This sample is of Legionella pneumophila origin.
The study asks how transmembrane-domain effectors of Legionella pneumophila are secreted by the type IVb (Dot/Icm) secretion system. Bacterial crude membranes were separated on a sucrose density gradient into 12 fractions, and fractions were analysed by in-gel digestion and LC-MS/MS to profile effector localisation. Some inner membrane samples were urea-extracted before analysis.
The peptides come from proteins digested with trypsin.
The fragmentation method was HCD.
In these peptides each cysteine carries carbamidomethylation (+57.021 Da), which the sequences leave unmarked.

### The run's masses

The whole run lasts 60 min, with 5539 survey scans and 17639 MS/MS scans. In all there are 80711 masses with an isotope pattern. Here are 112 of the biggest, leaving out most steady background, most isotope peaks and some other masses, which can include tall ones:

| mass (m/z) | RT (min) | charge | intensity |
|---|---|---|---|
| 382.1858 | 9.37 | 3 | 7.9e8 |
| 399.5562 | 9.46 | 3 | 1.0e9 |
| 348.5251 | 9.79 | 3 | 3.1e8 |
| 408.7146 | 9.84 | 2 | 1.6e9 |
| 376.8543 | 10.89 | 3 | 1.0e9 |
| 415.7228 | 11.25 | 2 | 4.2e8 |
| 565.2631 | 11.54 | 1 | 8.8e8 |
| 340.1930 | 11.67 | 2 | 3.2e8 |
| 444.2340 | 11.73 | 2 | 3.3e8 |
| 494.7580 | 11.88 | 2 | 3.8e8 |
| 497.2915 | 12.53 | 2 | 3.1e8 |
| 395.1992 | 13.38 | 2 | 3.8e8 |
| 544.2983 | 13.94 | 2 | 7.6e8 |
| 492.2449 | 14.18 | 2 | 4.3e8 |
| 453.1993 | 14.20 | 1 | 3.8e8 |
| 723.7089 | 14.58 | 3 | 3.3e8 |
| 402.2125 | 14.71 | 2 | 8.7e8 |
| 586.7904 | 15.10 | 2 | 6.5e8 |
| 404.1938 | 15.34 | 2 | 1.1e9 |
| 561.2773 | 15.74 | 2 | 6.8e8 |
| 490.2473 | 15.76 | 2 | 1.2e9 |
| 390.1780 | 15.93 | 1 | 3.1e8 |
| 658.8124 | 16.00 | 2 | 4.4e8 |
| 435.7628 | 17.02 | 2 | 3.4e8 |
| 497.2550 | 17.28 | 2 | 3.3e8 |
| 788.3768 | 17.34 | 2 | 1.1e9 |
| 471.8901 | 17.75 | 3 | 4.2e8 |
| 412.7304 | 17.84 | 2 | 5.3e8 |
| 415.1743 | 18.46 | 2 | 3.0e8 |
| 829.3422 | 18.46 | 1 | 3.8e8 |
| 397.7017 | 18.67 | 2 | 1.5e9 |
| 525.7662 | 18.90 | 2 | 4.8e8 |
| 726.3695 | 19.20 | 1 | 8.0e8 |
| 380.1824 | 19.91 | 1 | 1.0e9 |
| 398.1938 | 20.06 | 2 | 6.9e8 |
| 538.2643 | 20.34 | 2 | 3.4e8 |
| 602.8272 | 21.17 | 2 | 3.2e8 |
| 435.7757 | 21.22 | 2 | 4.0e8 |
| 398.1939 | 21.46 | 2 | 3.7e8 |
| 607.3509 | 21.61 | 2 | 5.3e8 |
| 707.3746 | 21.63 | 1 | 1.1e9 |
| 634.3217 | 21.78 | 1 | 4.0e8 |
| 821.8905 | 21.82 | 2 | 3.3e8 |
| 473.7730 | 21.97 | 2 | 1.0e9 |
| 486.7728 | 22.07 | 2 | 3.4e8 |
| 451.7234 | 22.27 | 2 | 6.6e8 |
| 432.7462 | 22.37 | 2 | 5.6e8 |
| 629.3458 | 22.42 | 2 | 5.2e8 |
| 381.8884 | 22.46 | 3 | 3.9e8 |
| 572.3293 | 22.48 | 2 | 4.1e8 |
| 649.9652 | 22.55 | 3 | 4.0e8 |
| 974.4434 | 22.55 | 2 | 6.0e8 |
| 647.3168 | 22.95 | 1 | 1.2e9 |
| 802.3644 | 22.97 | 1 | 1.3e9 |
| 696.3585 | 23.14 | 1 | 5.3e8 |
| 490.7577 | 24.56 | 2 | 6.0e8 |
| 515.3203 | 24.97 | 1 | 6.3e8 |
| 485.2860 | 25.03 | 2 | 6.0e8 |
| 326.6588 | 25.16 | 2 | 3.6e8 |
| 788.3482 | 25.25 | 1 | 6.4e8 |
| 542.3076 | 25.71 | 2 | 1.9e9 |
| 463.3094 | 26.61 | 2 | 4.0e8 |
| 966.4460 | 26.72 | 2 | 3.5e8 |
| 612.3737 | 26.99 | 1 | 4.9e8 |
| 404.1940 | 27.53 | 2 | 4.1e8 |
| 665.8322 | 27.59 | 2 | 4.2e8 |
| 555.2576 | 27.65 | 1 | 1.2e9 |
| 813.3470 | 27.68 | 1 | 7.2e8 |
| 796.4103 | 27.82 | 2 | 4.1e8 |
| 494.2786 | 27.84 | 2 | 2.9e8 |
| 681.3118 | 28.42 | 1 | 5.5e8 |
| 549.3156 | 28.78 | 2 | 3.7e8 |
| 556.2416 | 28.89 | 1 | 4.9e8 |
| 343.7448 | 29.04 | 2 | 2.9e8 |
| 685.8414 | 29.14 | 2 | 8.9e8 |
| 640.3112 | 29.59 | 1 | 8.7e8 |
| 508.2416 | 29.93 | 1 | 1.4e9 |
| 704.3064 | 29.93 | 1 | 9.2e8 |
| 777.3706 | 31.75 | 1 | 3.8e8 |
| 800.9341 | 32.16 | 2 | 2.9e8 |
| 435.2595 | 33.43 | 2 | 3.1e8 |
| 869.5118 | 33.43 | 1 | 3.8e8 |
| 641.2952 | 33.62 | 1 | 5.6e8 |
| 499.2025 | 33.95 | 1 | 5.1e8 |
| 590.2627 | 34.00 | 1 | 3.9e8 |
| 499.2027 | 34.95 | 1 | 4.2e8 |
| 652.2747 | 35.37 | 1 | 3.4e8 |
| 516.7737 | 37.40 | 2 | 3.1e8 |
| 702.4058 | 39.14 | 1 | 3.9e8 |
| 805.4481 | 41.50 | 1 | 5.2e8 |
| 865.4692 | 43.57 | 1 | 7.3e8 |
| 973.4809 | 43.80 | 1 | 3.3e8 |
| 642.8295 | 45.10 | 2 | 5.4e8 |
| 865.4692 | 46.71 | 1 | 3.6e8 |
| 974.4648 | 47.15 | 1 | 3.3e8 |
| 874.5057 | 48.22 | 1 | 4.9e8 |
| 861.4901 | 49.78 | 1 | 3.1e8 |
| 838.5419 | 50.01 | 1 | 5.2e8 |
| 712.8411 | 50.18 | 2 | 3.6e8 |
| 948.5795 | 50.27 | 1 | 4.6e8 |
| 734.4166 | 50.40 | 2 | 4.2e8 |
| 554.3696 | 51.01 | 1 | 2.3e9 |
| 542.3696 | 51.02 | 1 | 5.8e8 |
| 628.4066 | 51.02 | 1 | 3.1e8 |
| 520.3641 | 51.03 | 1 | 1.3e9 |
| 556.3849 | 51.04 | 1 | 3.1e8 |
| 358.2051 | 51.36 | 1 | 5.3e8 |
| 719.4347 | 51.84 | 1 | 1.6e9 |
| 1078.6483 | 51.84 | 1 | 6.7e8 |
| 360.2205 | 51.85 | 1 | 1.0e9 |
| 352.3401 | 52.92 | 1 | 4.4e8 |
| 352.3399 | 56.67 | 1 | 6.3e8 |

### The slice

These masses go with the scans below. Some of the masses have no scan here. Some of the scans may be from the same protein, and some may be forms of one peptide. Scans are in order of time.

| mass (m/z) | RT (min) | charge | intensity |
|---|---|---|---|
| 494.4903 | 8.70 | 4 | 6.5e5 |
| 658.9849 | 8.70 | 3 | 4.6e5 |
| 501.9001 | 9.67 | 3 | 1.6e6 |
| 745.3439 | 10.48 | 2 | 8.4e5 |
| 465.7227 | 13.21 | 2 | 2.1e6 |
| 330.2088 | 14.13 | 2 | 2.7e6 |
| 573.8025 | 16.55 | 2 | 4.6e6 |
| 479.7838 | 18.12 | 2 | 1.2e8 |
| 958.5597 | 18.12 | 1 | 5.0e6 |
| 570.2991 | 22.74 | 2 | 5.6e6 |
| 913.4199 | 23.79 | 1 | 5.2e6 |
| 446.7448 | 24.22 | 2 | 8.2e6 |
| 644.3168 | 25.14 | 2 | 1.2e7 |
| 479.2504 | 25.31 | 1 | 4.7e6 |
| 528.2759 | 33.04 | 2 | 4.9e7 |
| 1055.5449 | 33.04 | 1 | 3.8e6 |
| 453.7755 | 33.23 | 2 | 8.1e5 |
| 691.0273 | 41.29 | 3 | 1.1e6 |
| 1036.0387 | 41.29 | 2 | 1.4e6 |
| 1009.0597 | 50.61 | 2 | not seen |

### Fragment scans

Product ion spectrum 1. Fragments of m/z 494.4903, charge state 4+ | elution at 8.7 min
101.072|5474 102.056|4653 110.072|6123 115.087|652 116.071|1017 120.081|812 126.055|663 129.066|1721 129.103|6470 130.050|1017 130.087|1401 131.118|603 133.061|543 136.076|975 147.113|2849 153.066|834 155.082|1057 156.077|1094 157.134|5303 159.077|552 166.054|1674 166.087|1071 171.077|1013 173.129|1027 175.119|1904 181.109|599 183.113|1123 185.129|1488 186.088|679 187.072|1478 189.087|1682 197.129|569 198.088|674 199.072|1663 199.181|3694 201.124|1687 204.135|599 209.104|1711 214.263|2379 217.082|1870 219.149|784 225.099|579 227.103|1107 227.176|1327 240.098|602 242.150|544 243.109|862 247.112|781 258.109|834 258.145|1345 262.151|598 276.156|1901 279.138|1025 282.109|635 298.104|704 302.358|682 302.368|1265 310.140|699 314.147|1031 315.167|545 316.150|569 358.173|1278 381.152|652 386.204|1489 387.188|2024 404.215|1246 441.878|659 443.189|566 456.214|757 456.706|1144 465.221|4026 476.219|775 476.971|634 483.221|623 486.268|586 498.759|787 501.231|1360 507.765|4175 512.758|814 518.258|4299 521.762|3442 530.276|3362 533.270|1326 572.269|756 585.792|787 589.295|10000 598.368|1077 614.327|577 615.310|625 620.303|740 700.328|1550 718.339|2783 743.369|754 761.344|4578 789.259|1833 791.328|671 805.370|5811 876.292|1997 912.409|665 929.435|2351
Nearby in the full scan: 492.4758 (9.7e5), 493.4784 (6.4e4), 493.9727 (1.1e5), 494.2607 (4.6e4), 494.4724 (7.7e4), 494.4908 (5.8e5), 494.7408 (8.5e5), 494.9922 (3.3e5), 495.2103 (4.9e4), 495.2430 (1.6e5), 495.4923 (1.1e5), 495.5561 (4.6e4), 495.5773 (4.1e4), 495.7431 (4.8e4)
Sequences that fit:
  KNDKQEGEIQSEANQEK: 99%
Assignments:
101.072 Imm-Q
102.056 Imm-E
129.103 y1-H2O
130.087 y1-NH3
147.113 y1
171.077 b3-NH3 2+
258.145 y2-H2O
276.156 y2
314.147 int(ANQ)
358.173 b3
386.204 y3-H2O
387.188 y3-NH3
404.215 y3
443.189 int(EANQ)
456.214 b8-H2O 2+
456.706 b8-NH3 2+
465.221 b8 2+
486.268 b4
501.231 y4-NH3
512.758 b9-H2O 2+
518.258 y4
521.762 b9 2+
572.269 y5-NH3
585.792 b10 2+
589.295 y5
614.327 b5
620.303 b11-H2O 2+
700.328 y6-H2O
718.339 y6
743.369 b6
805.370 y7
912.409 b8-NH3
929.435 b8

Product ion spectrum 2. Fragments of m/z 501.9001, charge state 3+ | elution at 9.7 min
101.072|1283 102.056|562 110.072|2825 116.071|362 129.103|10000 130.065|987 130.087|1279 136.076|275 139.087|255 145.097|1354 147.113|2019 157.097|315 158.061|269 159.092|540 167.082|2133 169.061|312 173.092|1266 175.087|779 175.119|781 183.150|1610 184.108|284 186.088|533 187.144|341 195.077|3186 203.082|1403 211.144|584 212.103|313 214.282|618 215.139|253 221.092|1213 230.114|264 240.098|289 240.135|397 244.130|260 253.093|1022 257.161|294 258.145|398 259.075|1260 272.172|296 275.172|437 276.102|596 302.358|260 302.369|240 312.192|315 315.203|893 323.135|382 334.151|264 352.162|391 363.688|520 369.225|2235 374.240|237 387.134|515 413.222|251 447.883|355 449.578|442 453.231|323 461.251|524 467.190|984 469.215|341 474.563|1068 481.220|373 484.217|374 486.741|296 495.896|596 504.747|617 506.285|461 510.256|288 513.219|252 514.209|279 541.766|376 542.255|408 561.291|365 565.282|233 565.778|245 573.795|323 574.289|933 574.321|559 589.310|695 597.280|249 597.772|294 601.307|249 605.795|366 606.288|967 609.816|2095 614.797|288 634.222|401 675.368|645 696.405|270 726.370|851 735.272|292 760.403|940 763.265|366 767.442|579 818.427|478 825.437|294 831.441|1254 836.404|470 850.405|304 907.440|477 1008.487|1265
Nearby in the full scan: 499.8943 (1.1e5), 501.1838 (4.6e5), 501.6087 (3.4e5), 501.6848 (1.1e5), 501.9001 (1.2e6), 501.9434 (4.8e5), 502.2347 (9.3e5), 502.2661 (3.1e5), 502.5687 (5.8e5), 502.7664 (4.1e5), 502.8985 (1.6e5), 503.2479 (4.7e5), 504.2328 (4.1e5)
Sequences that fit:
  QM[Oxidation]QQM[Oxidation]VHQWQK: 99%
Assignments:
101.072 a1
110.072 Imm-H
129.103 y1-H2O
130.087 y1-NH3
147.113 y1
159.092 Imm-W
212.103 b2-CH4SO
257.161 y2-H2O
258.145 y2-NH3
259.075 b2-NH3
275.172 y2
276.102 b2
363.688 y5 2+
387.134 b3-NH3
413.222 y6 2+
461.251 y3
486.741 y7 2+
495.896 precursor-H2O 3+
513.219 b8-H2O 2+
514.209 b4-H2O
542.255 y8-NH3 2+
589.310 y4
606.288 y9-NH3 2+
614.797 y9 2+
726.370 y5
825.437 y6

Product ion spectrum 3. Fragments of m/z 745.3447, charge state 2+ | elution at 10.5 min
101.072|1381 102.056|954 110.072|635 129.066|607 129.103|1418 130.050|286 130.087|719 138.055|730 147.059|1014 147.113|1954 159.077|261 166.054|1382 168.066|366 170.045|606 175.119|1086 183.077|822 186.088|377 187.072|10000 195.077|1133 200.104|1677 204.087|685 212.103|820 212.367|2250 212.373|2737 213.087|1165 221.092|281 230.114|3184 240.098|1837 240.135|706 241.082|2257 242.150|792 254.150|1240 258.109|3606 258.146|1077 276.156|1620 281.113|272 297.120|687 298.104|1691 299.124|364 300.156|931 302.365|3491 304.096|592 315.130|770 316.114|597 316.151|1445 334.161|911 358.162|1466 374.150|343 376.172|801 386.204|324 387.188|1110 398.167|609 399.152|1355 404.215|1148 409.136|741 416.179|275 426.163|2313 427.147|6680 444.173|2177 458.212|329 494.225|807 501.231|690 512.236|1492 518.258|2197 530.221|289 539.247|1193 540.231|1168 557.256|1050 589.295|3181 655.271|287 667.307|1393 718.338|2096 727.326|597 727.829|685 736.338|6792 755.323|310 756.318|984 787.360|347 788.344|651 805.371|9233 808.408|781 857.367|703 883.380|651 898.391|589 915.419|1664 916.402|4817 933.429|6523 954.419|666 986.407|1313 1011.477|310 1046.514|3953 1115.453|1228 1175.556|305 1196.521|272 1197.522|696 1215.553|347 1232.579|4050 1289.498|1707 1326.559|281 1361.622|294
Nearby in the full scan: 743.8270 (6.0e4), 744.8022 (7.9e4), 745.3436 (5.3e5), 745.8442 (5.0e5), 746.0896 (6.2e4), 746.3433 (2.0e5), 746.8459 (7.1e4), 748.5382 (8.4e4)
Compared with scan 1, this peptide measures about 485.26 Da lighter. The peaks in common include scan 1's y1, y2, y3, y4, y5, y6 and y7. Moved by the same mass: scan 1's b6 to 258.109 (b2 here), b8 to 444.173 (b4 here).
Sequences that fit:
  QEGEIQSEANQEK: 99%
Assignments:
101.072 a1
102.056 Imm-E
129.103 y1-H2O
130.087 y1-NH3
147.113 y1
159.077 int(EG-CO)
186.088 int(AN)
187.072 int(EG)
230.114 a2
240.098 b2-H2O
241.082 b2-NH3
242.150 int(IQ)
258.109 b2
258.146 y2-H2O
276.156 y2
297.120 b3-H2O
298.104 b3-NH3
300.156 int(GEI)
315.130 b3
316.114 int(EGE)
386.204 y3-H2O
387.188 y3-NH3
404.215 y3
416.179 a4
426.163 b4-H2O
427.147 b4-NH3
444.173 b4
458.212 y8-H2O 2+
501.231 y4-NH3
518.258 y4
539.247 b5-H2O
540.231 b5-NH3
557.256 b5
589.295 y5
667.307 b6-H2O
718.338 y6
736.338 precursor-H2O 2+
755.323 b7-NH3
787.360 y7-H2O
788.344 y7-NH3
805.371 y7
883.380 b8-H2O
915.419 y8-H2O
916.402 y8-NH3
933.429 y8
954.419 b9-H2O
1046.514 y9
1175.556 y10
1196.521 b11-H2O
1215.553 y11-NH3
1232.579 y11
1326.559 b12-NH3
1361.622 y12

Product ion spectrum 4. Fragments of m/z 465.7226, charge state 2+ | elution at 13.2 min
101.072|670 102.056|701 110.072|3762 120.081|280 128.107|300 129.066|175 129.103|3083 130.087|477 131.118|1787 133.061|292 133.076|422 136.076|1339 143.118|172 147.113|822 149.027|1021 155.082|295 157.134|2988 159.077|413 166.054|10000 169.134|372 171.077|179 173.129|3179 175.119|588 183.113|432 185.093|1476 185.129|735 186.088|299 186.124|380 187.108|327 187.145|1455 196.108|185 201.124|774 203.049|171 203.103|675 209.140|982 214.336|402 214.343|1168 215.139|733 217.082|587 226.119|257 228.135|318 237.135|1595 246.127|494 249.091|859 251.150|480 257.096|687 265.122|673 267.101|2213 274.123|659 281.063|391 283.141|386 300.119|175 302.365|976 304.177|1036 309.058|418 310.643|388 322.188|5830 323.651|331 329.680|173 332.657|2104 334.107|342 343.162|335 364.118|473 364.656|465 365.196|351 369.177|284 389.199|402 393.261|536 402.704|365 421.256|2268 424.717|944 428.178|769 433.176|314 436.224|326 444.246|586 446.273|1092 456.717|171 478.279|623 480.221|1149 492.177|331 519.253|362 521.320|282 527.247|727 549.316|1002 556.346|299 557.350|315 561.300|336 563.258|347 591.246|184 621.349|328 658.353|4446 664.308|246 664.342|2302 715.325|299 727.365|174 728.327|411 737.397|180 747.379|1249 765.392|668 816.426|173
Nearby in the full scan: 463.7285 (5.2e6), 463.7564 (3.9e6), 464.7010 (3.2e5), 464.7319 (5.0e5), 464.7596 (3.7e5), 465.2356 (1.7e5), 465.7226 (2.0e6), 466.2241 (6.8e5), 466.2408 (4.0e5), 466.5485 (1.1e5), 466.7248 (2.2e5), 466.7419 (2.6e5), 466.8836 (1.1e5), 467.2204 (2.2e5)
Sequences that fit:
  ALHVGADTM[Oxidation]: 99%
Assignments:
101.072 int(GA-CO)
102.056 y1-CH4SO
110.072 Imm-H
129.066 int(GA)
157.134 a2
166.054 y1
185.129 b2
203.103 y2-CH4SO
209.140 int(HV-CO)
217.082 int(DT)
228.135 int(VGA)
237.135 int(HV)
249.091 y2-H2O
251.150 int(LH)
267.101 y2
304.177 b3-H2O
322.188 b3
343.162 int(VGAD)
364.118 y3-H2O
364.656 y7-H2O 2+
365.196 int(HVGA)
393.261 a4
421.256 b4
456.717 precursor-H2O 2+
478.279 b5
492.177 y5-H2O
521.320 a6
549.316 b6
591.246 y6-H2O
664.342 b7
737.397 a8
747.379 b8-H2O
765.392 b8

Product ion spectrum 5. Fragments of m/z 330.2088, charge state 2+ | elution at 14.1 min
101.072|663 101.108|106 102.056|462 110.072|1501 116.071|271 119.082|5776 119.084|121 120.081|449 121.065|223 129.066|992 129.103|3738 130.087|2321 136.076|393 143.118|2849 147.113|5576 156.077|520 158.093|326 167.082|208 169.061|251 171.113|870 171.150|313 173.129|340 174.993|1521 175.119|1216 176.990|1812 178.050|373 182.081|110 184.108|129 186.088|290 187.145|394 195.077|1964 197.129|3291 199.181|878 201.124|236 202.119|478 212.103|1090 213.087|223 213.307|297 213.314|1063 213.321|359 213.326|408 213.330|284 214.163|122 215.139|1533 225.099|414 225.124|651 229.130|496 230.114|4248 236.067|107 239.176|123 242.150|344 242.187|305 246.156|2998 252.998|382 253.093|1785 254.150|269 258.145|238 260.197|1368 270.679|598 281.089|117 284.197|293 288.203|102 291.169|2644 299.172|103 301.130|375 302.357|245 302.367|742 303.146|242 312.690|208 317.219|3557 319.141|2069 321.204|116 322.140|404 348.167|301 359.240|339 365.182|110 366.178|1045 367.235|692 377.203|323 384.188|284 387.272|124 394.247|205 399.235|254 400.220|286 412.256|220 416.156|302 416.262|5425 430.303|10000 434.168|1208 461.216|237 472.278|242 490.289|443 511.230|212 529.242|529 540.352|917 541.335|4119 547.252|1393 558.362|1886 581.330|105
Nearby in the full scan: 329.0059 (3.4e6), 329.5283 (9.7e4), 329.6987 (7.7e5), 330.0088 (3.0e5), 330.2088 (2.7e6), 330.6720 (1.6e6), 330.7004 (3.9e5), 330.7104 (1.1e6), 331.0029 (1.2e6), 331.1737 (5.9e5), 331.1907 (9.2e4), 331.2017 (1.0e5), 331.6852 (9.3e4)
Sequences that fit:
  AGTLGIK: 95%
Assignments:
101.072 a2
101.108 Imm-K
129.066 b2
129.103 y1-H2O
130.087 y1-NH3
147.113 y1
202.119 a3
212.103 b3-H2O
230.114 b3
242.187 y2-H2O
260.197 y2
284.197 int(LGI)
317.219 y3
321.204 precursor-H2O 2+
400.220 b5
430.303 y4

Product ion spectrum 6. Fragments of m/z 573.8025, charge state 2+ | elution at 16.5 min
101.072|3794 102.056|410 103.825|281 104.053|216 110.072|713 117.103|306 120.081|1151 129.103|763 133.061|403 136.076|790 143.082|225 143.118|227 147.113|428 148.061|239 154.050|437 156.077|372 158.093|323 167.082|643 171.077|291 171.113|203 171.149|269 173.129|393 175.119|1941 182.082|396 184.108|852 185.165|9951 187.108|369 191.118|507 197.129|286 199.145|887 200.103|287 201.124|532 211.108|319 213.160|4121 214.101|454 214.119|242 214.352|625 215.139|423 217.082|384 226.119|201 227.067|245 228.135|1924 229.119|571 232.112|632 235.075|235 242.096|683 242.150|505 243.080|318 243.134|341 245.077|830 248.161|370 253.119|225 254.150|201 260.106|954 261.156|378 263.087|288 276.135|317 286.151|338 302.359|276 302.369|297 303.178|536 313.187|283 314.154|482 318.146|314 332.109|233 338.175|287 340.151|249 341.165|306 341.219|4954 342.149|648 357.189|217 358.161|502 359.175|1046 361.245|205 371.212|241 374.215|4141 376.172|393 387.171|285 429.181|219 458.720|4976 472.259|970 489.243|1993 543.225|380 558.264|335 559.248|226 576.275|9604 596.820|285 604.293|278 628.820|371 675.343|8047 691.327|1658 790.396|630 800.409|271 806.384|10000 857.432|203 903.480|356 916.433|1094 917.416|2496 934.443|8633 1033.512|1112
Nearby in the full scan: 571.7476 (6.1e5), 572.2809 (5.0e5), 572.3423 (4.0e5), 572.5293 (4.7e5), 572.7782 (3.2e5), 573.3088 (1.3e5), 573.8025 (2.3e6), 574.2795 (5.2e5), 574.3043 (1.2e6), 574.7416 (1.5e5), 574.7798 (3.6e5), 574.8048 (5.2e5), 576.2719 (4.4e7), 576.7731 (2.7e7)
Sequences that fit:
  IVQMVSDAQR: 99%
Assignments:
101.072 Imm-Q
104.053 Imm-M
158.093 y1-NH3
175.119 y1
185.165 a2
187.108 int(VS)
200.103 int(AQ)
213.160 b2
228.135 int(VQ)
232.112 int(QM-CO)
260.106 int(QM)
286.151 y2-NH3
303.178 y2
338.175 y6 2+
341.219 b3
357.189 y3-NH3
359.175 int(VQM)
374.215 y3
458.720 y8-H2O 2+
472.259 b4
489.243 y4
558.264 y5-H2O
559.248 y5-NH3
576.275 y5
675.343 y6
806.384 y7
916.433 y8-H2O
917.416 y8-NH3
934.443 y8
1033.512 y9

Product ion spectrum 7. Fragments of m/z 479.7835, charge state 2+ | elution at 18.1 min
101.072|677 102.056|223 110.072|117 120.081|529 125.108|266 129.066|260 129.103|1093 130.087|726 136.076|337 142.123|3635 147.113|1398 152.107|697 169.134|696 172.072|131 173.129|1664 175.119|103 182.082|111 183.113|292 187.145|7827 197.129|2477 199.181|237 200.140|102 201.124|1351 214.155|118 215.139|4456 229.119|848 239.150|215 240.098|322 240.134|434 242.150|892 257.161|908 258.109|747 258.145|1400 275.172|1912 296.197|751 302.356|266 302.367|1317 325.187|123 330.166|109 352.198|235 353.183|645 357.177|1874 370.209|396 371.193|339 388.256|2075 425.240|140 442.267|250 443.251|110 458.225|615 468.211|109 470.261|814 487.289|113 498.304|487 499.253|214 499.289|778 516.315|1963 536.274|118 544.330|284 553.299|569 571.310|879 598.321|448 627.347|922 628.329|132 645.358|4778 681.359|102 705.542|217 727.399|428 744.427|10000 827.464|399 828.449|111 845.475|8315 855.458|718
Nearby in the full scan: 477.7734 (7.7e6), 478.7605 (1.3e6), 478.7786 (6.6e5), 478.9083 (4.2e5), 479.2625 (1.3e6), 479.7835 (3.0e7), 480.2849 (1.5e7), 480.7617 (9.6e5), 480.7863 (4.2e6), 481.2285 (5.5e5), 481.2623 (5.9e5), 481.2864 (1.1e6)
Sequences that fit:
  ITVEQLQK: 98%
Assignments:
101.072 Imm-Q
102.056 Imm-E
129.103 y1-H2O
130.087 y1-NH3
147.113 y1
173.129 int(TV-CO)
183.113 int(TV-H2O)
187.145 a2
197.129 b2-H2O
201.124 int(TV)
214.155 int(QL-CO)
215.139 b2
229.119 int(VE)
240.098 int(EQ-H2O)
242.150 int(QL)
257.161 y2-H2O
258.109 int(EQ)
258.145 y2-NH3
275.172 y2
296.197 b3-H2O
330.166 int(TVE)
353.183 int(EQL-H2O)
357.177 int(VEQ)
370.209 int(QLQ)
371.193 int(EQL)
388.256 y3
425.240 b4-H2O
443.251 b4
458.225 int(TVEQ)
470.261 int(VEQL)
498.304 y4-H2O
499.253 int(EQLQ)
499.289 y4-NH3
516.315 y4
553.299 b5-H2O
571.310 b5
627.347 y5-H2O
628.329 y5-NH3
645.358 y5
727.399 y6-NH3
744.427 y6
827.464 y7-H2O
828.449 y7-NH3
845.475 y7

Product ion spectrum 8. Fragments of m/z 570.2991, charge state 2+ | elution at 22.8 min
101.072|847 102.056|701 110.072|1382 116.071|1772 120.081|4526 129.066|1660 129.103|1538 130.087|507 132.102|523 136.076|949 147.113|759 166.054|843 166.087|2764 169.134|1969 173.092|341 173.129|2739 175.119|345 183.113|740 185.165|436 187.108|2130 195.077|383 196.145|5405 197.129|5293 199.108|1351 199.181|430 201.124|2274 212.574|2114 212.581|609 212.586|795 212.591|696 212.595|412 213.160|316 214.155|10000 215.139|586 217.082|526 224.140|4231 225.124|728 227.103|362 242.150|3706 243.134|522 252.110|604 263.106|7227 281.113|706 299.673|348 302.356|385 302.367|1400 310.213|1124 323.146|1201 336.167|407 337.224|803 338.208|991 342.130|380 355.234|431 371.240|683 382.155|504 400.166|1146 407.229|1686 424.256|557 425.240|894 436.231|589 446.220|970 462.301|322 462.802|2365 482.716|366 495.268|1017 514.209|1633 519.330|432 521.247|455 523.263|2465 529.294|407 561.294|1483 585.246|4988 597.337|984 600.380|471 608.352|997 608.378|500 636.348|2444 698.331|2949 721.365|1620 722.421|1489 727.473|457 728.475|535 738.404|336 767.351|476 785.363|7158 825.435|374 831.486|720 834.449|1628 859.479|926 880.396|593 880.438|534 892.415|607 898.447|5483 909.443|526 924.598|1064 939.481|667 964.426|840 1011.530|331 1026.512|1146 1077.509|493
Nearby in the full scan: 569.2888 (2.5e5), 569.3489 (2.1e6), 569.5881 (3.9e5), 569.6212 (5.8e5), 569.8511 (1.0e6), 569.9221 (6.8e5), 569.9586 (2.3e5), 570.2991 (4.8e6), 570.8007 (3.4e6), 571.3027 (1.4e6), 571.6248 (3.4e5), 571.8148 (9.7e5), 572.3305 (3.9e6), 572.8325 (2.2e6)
Sequences that fit:
  QIISLANHPM[Oxidation]: 99%
Assignments:
101.072 a1
102.056 y1-CH4SO
110.072 Imm-H
166.054 y1
173.129 int(IS-CO)
183.113 int(IS-H2O)
199.108 y2-CH4SO
201.124 int(IS)
214.155 a2
224.140 b2-H2O
225.124 b2-NH3
242.150 b2
252.110 int(NH)
263.106 y2
323.146 int(ANH)
336.167 y3-CH4SO
337.224 b3-H2O
338.208 b3-NH3
355.234 b3
382.155 y3-H2O
400.166 y3
424.256 b4-H2O
425.240 b4-NH3
436.231 int(LANH)
514.209 y4
521.247 y5-CH4SO
561.294 precursor-H2O 2+
585.246 y5
608.378 b6-H2O
698.331 y6
721.365 y7-CH4SO
722.421 b7-H2O
767.351 y7-H2O
785.363 y7
834.449 y8-CH4SO
859.479 b8-H2O
880.438 y8-H2O
898.447 y8
1011.530 y9

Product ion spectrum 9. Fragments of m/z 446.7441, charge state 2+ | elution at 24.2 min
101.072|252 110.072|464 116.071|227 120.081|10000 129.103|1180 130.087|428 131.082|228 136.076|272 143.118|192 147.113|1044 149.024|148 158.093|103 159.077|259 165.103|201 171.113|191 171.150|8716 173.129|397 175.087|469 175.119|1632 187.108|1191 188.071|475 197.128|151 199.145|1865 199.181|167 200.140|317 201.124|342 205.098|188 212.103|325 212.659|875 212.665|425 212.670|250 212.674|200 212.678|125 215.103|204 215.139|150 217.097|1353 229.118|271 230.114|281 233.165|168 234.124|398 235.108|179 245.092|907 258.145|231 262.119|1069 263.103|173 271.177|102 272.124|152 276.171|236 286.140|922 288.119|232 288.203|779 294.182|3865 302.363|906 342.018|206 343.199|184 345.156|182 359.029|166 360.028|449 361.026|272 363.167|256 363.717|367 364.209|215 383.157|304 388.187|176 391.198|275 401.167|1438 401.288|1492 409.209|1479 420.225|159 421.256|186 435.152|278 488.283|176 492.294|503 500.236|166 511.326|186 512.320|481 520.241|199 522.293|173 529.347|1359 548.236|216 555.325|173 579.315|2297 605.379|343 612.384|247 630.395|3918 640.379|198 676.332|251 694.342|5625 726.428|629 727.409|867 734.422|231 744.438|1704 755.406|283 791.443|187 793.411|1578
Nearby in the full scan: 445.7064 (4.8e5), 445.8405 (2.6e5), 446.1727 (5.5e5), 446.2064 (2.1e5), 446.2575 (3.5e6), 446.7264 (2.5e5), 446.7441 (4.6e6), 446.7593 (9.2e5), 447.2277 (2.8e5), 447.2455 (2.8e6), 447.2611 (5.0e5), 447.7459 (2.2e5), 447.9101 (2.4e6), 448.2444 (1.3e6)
Sequences that fit:
  VVDGIDFK: 99%
Assignments:
120.081 Imm-F
129.103 y1-H2O
130.087 y1-NH3
143.118 int(GI-CO)
147.113 y1
171.113 int(GI)
171.150 a2
187.108 int(VD-CO)
199.145 b2
201.124 int(ID-CO)
215.103 int(VD)
229.118 int(ID)
235.108 int(DF-CO)
263.103 int(DF)
272.124 int(VDG)
276.171 y2-H2O
286.140 int(DGI)
294.182 y2
391.198 y3-H2O
401.167 int(DGID)
409.209 y3
522.293 y4
579.315 y5
676.332 y6-H2O
694.342 y6
793.411 y7

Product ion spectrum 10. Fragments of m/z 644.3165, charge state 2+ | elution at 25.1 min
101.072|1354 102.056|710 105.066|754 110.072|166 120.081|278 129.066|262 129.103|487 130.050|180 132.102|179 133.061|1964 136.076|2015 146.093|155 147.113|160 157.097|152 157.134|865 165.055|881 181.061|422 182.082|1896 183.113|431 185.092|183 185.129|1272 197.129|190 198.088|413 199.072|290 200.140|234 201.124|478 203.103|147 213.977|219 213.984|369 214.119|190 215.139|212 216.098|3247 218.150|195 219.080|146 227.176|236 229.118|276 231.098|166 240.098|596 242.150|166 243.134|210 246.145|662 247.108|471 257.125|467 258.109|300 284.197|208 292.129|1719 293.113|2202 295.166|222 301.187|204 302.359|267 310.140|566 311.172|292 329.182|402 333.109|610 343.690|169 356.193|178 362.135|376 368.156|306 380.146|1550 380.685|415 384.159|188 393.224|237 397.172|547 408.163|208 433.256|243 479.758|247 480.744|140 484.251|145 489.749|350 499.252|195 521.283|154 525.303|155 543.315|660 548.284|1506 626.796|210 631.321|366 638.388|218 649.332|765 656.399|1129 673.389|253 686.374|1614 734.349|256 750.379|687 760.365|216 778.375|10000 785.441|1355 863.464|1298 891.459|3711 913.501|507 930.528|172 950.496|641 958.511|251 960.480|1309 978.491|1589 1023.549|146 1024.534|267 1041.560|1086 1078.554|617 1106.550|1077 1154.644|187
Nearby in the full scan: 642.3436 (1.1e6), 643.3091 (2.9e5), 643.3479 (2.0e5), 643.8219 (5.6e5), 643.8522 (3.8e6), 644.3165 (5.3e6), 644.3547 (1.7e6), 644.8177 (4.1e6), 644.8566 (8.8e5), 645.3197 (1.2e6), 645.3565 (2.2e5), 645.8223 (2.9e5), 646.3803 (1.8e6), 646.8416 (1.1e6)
Sequences that fit:
  RLYDTEISQY: 99%
Assignments:
101.072 Imm-Q
102.056 Imm-E
136.076 Imm-Y
182.082 y1
183.113 int(IS-H2O)
198.088 int(SQ-H2O)
201.124 int(IS)
203.103 int(TE-CO)
215.139 int(EI-CO)
216.098 int(SQ)
231.098 int(TE)
243.134 int(EI)
292.129 y2-H2O
293.113 y2-NH3
310.140 y2
311.172 int(ISQ-H2O)
329.182 int(ISQ)
380.146 y3-NH3
380.685 b6-H2O 2+
397.172 y3
433.256 b3
480.744 b8-H2O 2+
489.749 b8 2+
548.284 b4
631.321 b5-H2O
649.332 b5
750.379 a6
760.365 b6-H2O
778.375 b6
863.464 a7
891.459 b7
950.496 a8
960.480 b8-H2O
978.491 b8
1078.554 a9
1106.550 b9

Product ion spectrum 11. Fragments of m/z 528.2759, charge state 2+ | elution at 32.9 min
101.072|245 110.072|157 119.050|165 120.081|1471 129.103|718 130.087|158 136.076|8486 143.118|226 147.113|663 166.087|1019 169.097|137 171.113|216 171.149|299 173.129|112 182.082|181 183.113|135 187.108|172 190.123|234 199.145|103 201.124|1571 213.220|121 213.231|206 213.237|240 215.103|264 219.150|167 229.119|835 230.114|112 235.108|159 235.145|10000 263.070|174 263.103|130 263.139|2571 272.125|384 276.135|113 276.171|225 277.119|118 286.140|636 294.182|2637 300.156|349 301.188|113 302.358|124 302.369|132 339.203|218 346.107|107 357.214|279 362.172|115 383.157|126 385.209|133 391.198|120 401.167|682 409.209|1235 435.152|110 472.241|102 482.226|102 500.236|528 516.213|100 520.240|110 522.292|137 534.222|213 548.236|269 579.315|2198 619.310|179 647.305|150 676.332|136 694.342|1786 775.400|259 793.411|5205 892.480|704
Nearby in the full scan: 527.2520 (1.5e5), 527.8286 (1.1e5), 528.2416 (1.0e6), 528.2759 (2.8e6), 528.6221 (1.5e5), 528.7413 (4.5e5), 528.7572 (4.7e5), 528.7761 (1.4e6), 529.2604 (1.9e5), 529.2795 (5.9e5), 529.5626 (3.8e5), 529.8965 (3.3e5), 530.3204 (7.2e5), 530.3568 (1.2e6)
Relative to scan 9, the neutral mass is about 163.06 Da heavier. Shared peaks include scan 9's y1, y2, y3, y4, y5, y6 and y7.
Sequences that fit:
  YVVDGIDFK: 99%
Assignments:
120.081 Imm-F
129.103 y1-H2O
130.087 y1-NH3
136.076 Imm-Y
143.118 int(GI-CO)
147.113 y1
171.113 int(GI)
171.149 int(VV-CO)
187.108 int(VD-CO)
199.145 int(VV)
201.124 int(ID-CO)
215.103 int(VD)
229.119 int(ID)
235.108 int(DF-CO)
235.145 a2
263.103 int(DF)
263.139 b2
272.125 int(VDG)
276.171 y2-H2O
286.140 int(DGI)
294.182 y2
385.209 int(VDGI)
391.198 y3-H2O
401.167 int(DGID)
409.209 y3
522.292 y4
579.315 y5
676.332 y6-H2O
694.342 y6
775.400 y7-H2O
793.411 y7
892.480 y8

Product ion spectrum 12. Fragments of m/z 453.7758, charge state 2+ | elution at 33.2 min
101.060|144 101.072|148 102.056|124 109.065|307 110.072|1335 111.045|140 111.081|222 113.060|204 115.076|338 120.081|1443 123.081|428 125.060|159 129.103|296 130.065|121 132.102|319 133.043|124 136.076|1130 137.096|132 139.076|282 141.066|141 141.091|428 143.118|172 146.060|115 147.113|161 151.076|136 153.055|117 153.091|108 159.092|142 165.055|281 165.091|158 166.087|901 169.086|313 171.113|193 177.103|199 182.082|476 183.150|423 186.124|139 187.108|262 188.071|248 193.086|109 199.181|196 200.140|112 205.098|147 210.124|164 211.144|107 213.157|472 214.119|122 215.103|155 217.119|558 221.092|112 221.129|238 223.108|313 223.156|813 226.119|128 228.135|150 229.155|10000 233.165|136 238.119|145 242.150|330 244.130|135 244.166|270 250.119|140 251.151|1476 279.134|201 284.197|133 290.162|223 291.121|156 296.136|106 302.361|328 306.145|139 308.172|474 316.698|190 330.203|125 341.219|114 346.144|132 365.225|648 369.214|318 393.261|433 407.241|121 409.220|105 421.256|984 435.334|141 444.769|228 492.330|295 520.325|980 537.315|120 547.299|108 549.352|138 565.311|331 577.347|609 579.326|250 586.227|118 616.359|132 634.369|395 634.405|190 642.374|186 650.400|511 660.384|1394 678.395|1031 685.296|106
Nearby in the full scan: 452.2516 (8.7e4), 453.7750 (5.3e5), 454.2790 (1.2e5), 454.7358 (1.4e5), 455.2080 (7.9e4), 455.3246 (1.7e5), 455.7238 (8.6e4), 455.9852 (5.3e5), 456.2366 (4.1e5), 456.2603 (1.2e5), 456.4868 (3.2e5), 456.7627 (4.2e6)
Sequences that fit:
  HLGLVGTPL: 99%
Assignments:
110.072 Imm-H
132.102 y1
143.118 int(LG-CO)
171.113 int(LG)
211.144 y2-H2O
223.156 a2
229.155 y2
251.151 b2
284.197 int(LGL)
290.162 b3-H2O
308.172 b3
330.203 y3
369.214 y4-H2O
393.261 a4
421.256 b4
444.769 precursor-H2O 2+
492.330 a5
520.325 b5
549.352 a6
577.347 b6
650.400 a7
660.384 b7-H2O
678.395 b7

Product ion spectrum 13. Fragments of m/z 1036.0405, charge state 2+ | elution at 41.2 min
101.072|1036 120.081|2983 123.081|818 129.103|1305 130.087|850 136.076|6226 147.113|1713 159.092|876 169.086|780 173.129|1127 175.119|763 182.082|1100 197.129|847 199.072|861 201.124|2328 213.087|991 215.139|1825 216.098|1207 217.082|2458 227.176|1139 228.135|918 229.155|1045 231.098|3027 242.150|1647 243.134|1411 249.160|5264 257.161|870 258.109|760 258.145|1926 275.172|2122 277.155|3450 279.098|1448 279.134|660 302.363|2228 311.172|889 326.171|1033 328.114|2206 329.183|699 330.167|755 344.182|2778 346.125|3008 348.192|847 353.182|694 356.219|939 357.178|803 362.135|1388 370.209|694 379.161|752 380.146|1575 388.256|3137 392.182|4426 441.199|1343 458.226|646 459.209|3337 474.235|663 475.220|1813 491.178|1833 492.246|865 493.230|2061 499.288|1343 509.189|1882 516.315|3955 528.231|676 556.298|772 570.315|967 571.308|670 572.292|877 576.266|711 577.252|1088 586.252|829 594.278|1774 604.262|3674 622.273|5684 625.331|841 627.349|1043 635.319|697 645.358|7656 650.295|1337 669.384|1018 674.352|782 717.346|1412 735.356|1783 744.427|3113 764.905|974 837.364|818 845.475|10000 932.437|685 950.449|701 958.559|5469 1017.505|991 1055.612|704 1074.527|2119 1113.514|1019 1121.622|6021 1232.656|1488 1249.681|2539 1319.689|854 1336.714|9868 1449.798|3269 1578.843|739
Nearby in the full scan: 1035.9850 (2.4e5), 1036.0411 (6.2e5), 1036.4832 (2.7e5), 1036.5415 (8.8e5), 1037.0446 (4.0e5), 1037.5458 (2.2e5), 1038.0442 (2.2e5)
Relative to scan 7, the neutral mass is about 1112.51 Da heavier. Recurring here: scan 7's y1, y2, y3, y4, y5, y6 and y7.
Sequences that fit:
  LYDTEISQYITVEQLQK: 99%
Assignments:
101.072 Imm-Q
129.103 y1-H2O
130.087 y1-NH3
136.076 Imm-Y
147.113 y1
173.129 int(IS-CO)
197.129 int(IT-H2O)
199.072 int(DT-H2O)
201.124 int(IS)
213.087 int(TE-H2O)
215.139 int(IT)
216.098 int(SQ)
217.082 int(DT)
231.098 int(TE)
242.150 int(QL)
243.134 int(EI)
249.160 a2
257.161 y2-H2O
258.109 int(EQ)
258.145 y2-NH3
275.172 y2
277.155 b2
279.098 int(YD)
311.172 int(ISQ-H2O)
326.171 int(TEI-H2O)
328.114 int(DTE-H2O)
329.183 int(ISQ)
330.167 int(EIS)
344.182 int(TEI)
346.125 int(DTE)
357.178 int(VEQ)
362.135 int(YDT-H2O)
370.209 int(QLQ)
379.161 int(SQY)
380.146 int(YDT)
388.256 y3
392.182 b3
458.226 int(EISQ)
459.209 int(DTEI)
475.220 b4-H2O
492.246 int(ISQY)
493.230 b4
499.288 y4-NH3
509.189 int(YDTE)
516.315 y4
594.278 a5
604.262 b5-H2O
622.273 b5
627.349 y5-H2O
645.358 y5
717.346 b6-H2O
735.356 b6
744.427 y6
845.475 y7
932.437 b8-H2O
950.449 b8
958.559 y8
1113.514 b9
1121.622 y9
1232.656 y10-NH3
1249.681 y10
1319.689 y11-NH3
1336.714 y11
1449.798 y12
1578.843 y13

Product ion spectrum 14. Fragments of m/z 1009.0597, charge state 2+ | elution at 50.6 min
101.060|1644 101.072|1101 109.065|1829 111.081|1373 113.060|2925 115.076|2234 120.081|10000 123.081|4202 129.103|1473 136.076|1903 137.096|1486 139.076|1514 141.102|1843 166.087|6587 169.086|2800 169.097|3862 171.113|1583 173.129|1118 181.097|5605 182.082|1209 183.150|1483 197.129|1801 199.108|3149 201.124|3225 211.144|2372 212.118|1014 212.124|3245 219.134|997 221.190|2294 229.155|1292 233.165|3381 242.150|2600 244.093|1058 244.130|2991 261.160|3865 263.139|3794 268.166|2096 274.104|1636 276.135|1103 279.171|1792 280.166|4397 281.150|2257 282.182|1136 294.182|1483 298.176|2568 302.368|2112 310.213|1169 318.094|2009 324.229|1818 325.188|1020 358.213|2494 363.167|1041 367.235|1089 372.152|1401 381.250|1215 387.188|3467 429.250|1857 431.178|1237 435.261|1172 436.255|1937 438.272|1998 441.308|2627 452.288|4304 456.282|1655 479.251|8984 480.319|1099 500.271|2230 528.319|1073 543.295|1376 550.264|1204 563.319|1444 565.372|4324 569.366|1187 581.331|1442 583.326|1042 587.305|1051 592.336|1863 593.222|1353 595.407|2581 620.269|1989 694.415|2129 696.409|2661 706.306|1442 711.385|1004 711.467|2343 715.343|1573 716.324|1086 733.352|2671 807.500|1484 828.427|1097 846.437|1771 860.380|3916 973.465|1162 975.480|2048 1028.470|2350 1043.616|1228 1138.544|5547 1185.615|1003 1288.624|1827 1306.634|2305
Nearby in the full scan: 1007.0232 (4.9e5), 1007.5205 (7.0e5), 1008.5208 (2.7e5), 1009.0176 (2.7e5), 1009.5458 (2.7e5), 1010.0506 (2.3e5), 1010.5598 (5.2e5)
Sequences that fit: no peptide assigned

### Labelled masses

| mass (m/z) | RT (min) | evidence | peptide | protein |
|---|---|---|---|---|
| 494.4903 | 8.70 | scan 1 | KNDKQEGEIQSEANQEK | Tetratricopeptide repeat protein (A0AAN5PHR2) |
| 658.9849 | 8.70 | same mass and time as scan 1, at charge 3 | KNDKQEGEIQSEANQEK | Tetratricopeptide repeat protein (A0AAN5PHR2) |
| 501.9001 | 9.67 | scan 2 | QM[Oxidation]QQM[Oxidation]VHQWQK | Polyhydroxyalkanoate biosynthesis repressor PhaR (A0A128SU86) |
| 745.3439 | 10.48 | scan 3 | QEGEIQSEANQEK | Tetratricopeptide repeat protein (A0AAN5PHR2) |
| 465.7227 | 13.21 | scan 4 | ALHVGADTM[Oxidation] | Copper-translocating P-type ATPase (A0AAN5PH97) |
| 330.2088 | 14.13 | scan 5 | AGTLGIK | a variant or close relative of Copper-translocating P-type ATPase (A0AAN5PH97) |
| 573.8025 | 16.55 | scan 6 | IVQMVSDAQR | Copper-translocating P-type ATPase (A0AAN5PH97) |
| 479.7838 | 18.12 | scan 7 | ITVEQLQK | Polyhydroxyalkanoate biosynthesis repressor PhaR (A0A128SU86) |
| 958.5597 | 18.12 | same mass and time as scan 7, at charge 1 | ITVEQLQK | Polyhydroxyalkanoate biosynthesis repressor PhaR (A0A128SU86) |
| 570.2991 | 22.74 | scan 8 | QIISLANHPM[Oxidation] | Polyhydroxyalkanoate biosynthesis repressor PhaR (A0A128SU86) |
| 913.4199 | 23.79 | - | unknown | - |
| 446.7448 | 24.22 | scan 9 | VVDGIDFK | Polyhydroxyalkanoate biosynthesis repressor PhaR (A0A128SU86) |
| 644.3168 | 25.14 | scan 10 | RLYDTEISQY | Polyhydroxyalkanoate biosynthesis repressor PhaR (A0A128SU86) |
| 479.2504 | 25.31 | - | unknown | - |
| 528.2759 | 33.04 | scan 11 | YVVDGIDFK | Polyhydroxyalkanoate biosynthesis repressor PhaR (A0A128SU86) |
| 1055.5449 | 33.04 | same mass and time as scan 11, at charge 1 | YVVDGIDFK | Polyhydroxyalkanoate biosynthesis repressor PhaR (A0A128SU86) |
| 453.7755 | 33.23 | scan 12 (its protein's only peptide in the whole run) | HLGLVGTPL | der (rests on one peptide) |
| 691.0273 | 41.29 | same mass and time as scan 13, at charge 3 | LYDTEISQYITVEQLQK | Polyhydroxyalkanoate biosynthesis repressor PhaR (A0A128SU86) |
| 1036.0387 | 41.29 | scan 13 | LYDTEISQYITVEQLQK | Polyhydroxyalkanoate biosynthesis repressor PhaR (A0A128SU86) |
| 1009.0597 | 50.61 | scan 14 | unknown | - |

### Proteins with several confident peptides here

- Scans 1 and 3: 2 peptides of Tetratricopeptide repeat protein (JBJ86_04030, A0AAN5PHR2). These scans cover residues 256-272 of its 308 residues.
- Scans 2, 7, 8, 9, 10, 11 and 13: 7 peptides of Polyhydroxyalkanoate biosynthesis repressor PhaR (JBK99_07265, A0A128SU86). These scans cover residues 12-38, 75-84 and 118-128 of its 132 residues.
- Scans 4, 5 and 6: 3 peptides of Copper-translocating P-type ATPase (JBJ86_02735, A0AAN5PH97) or of its close relatives.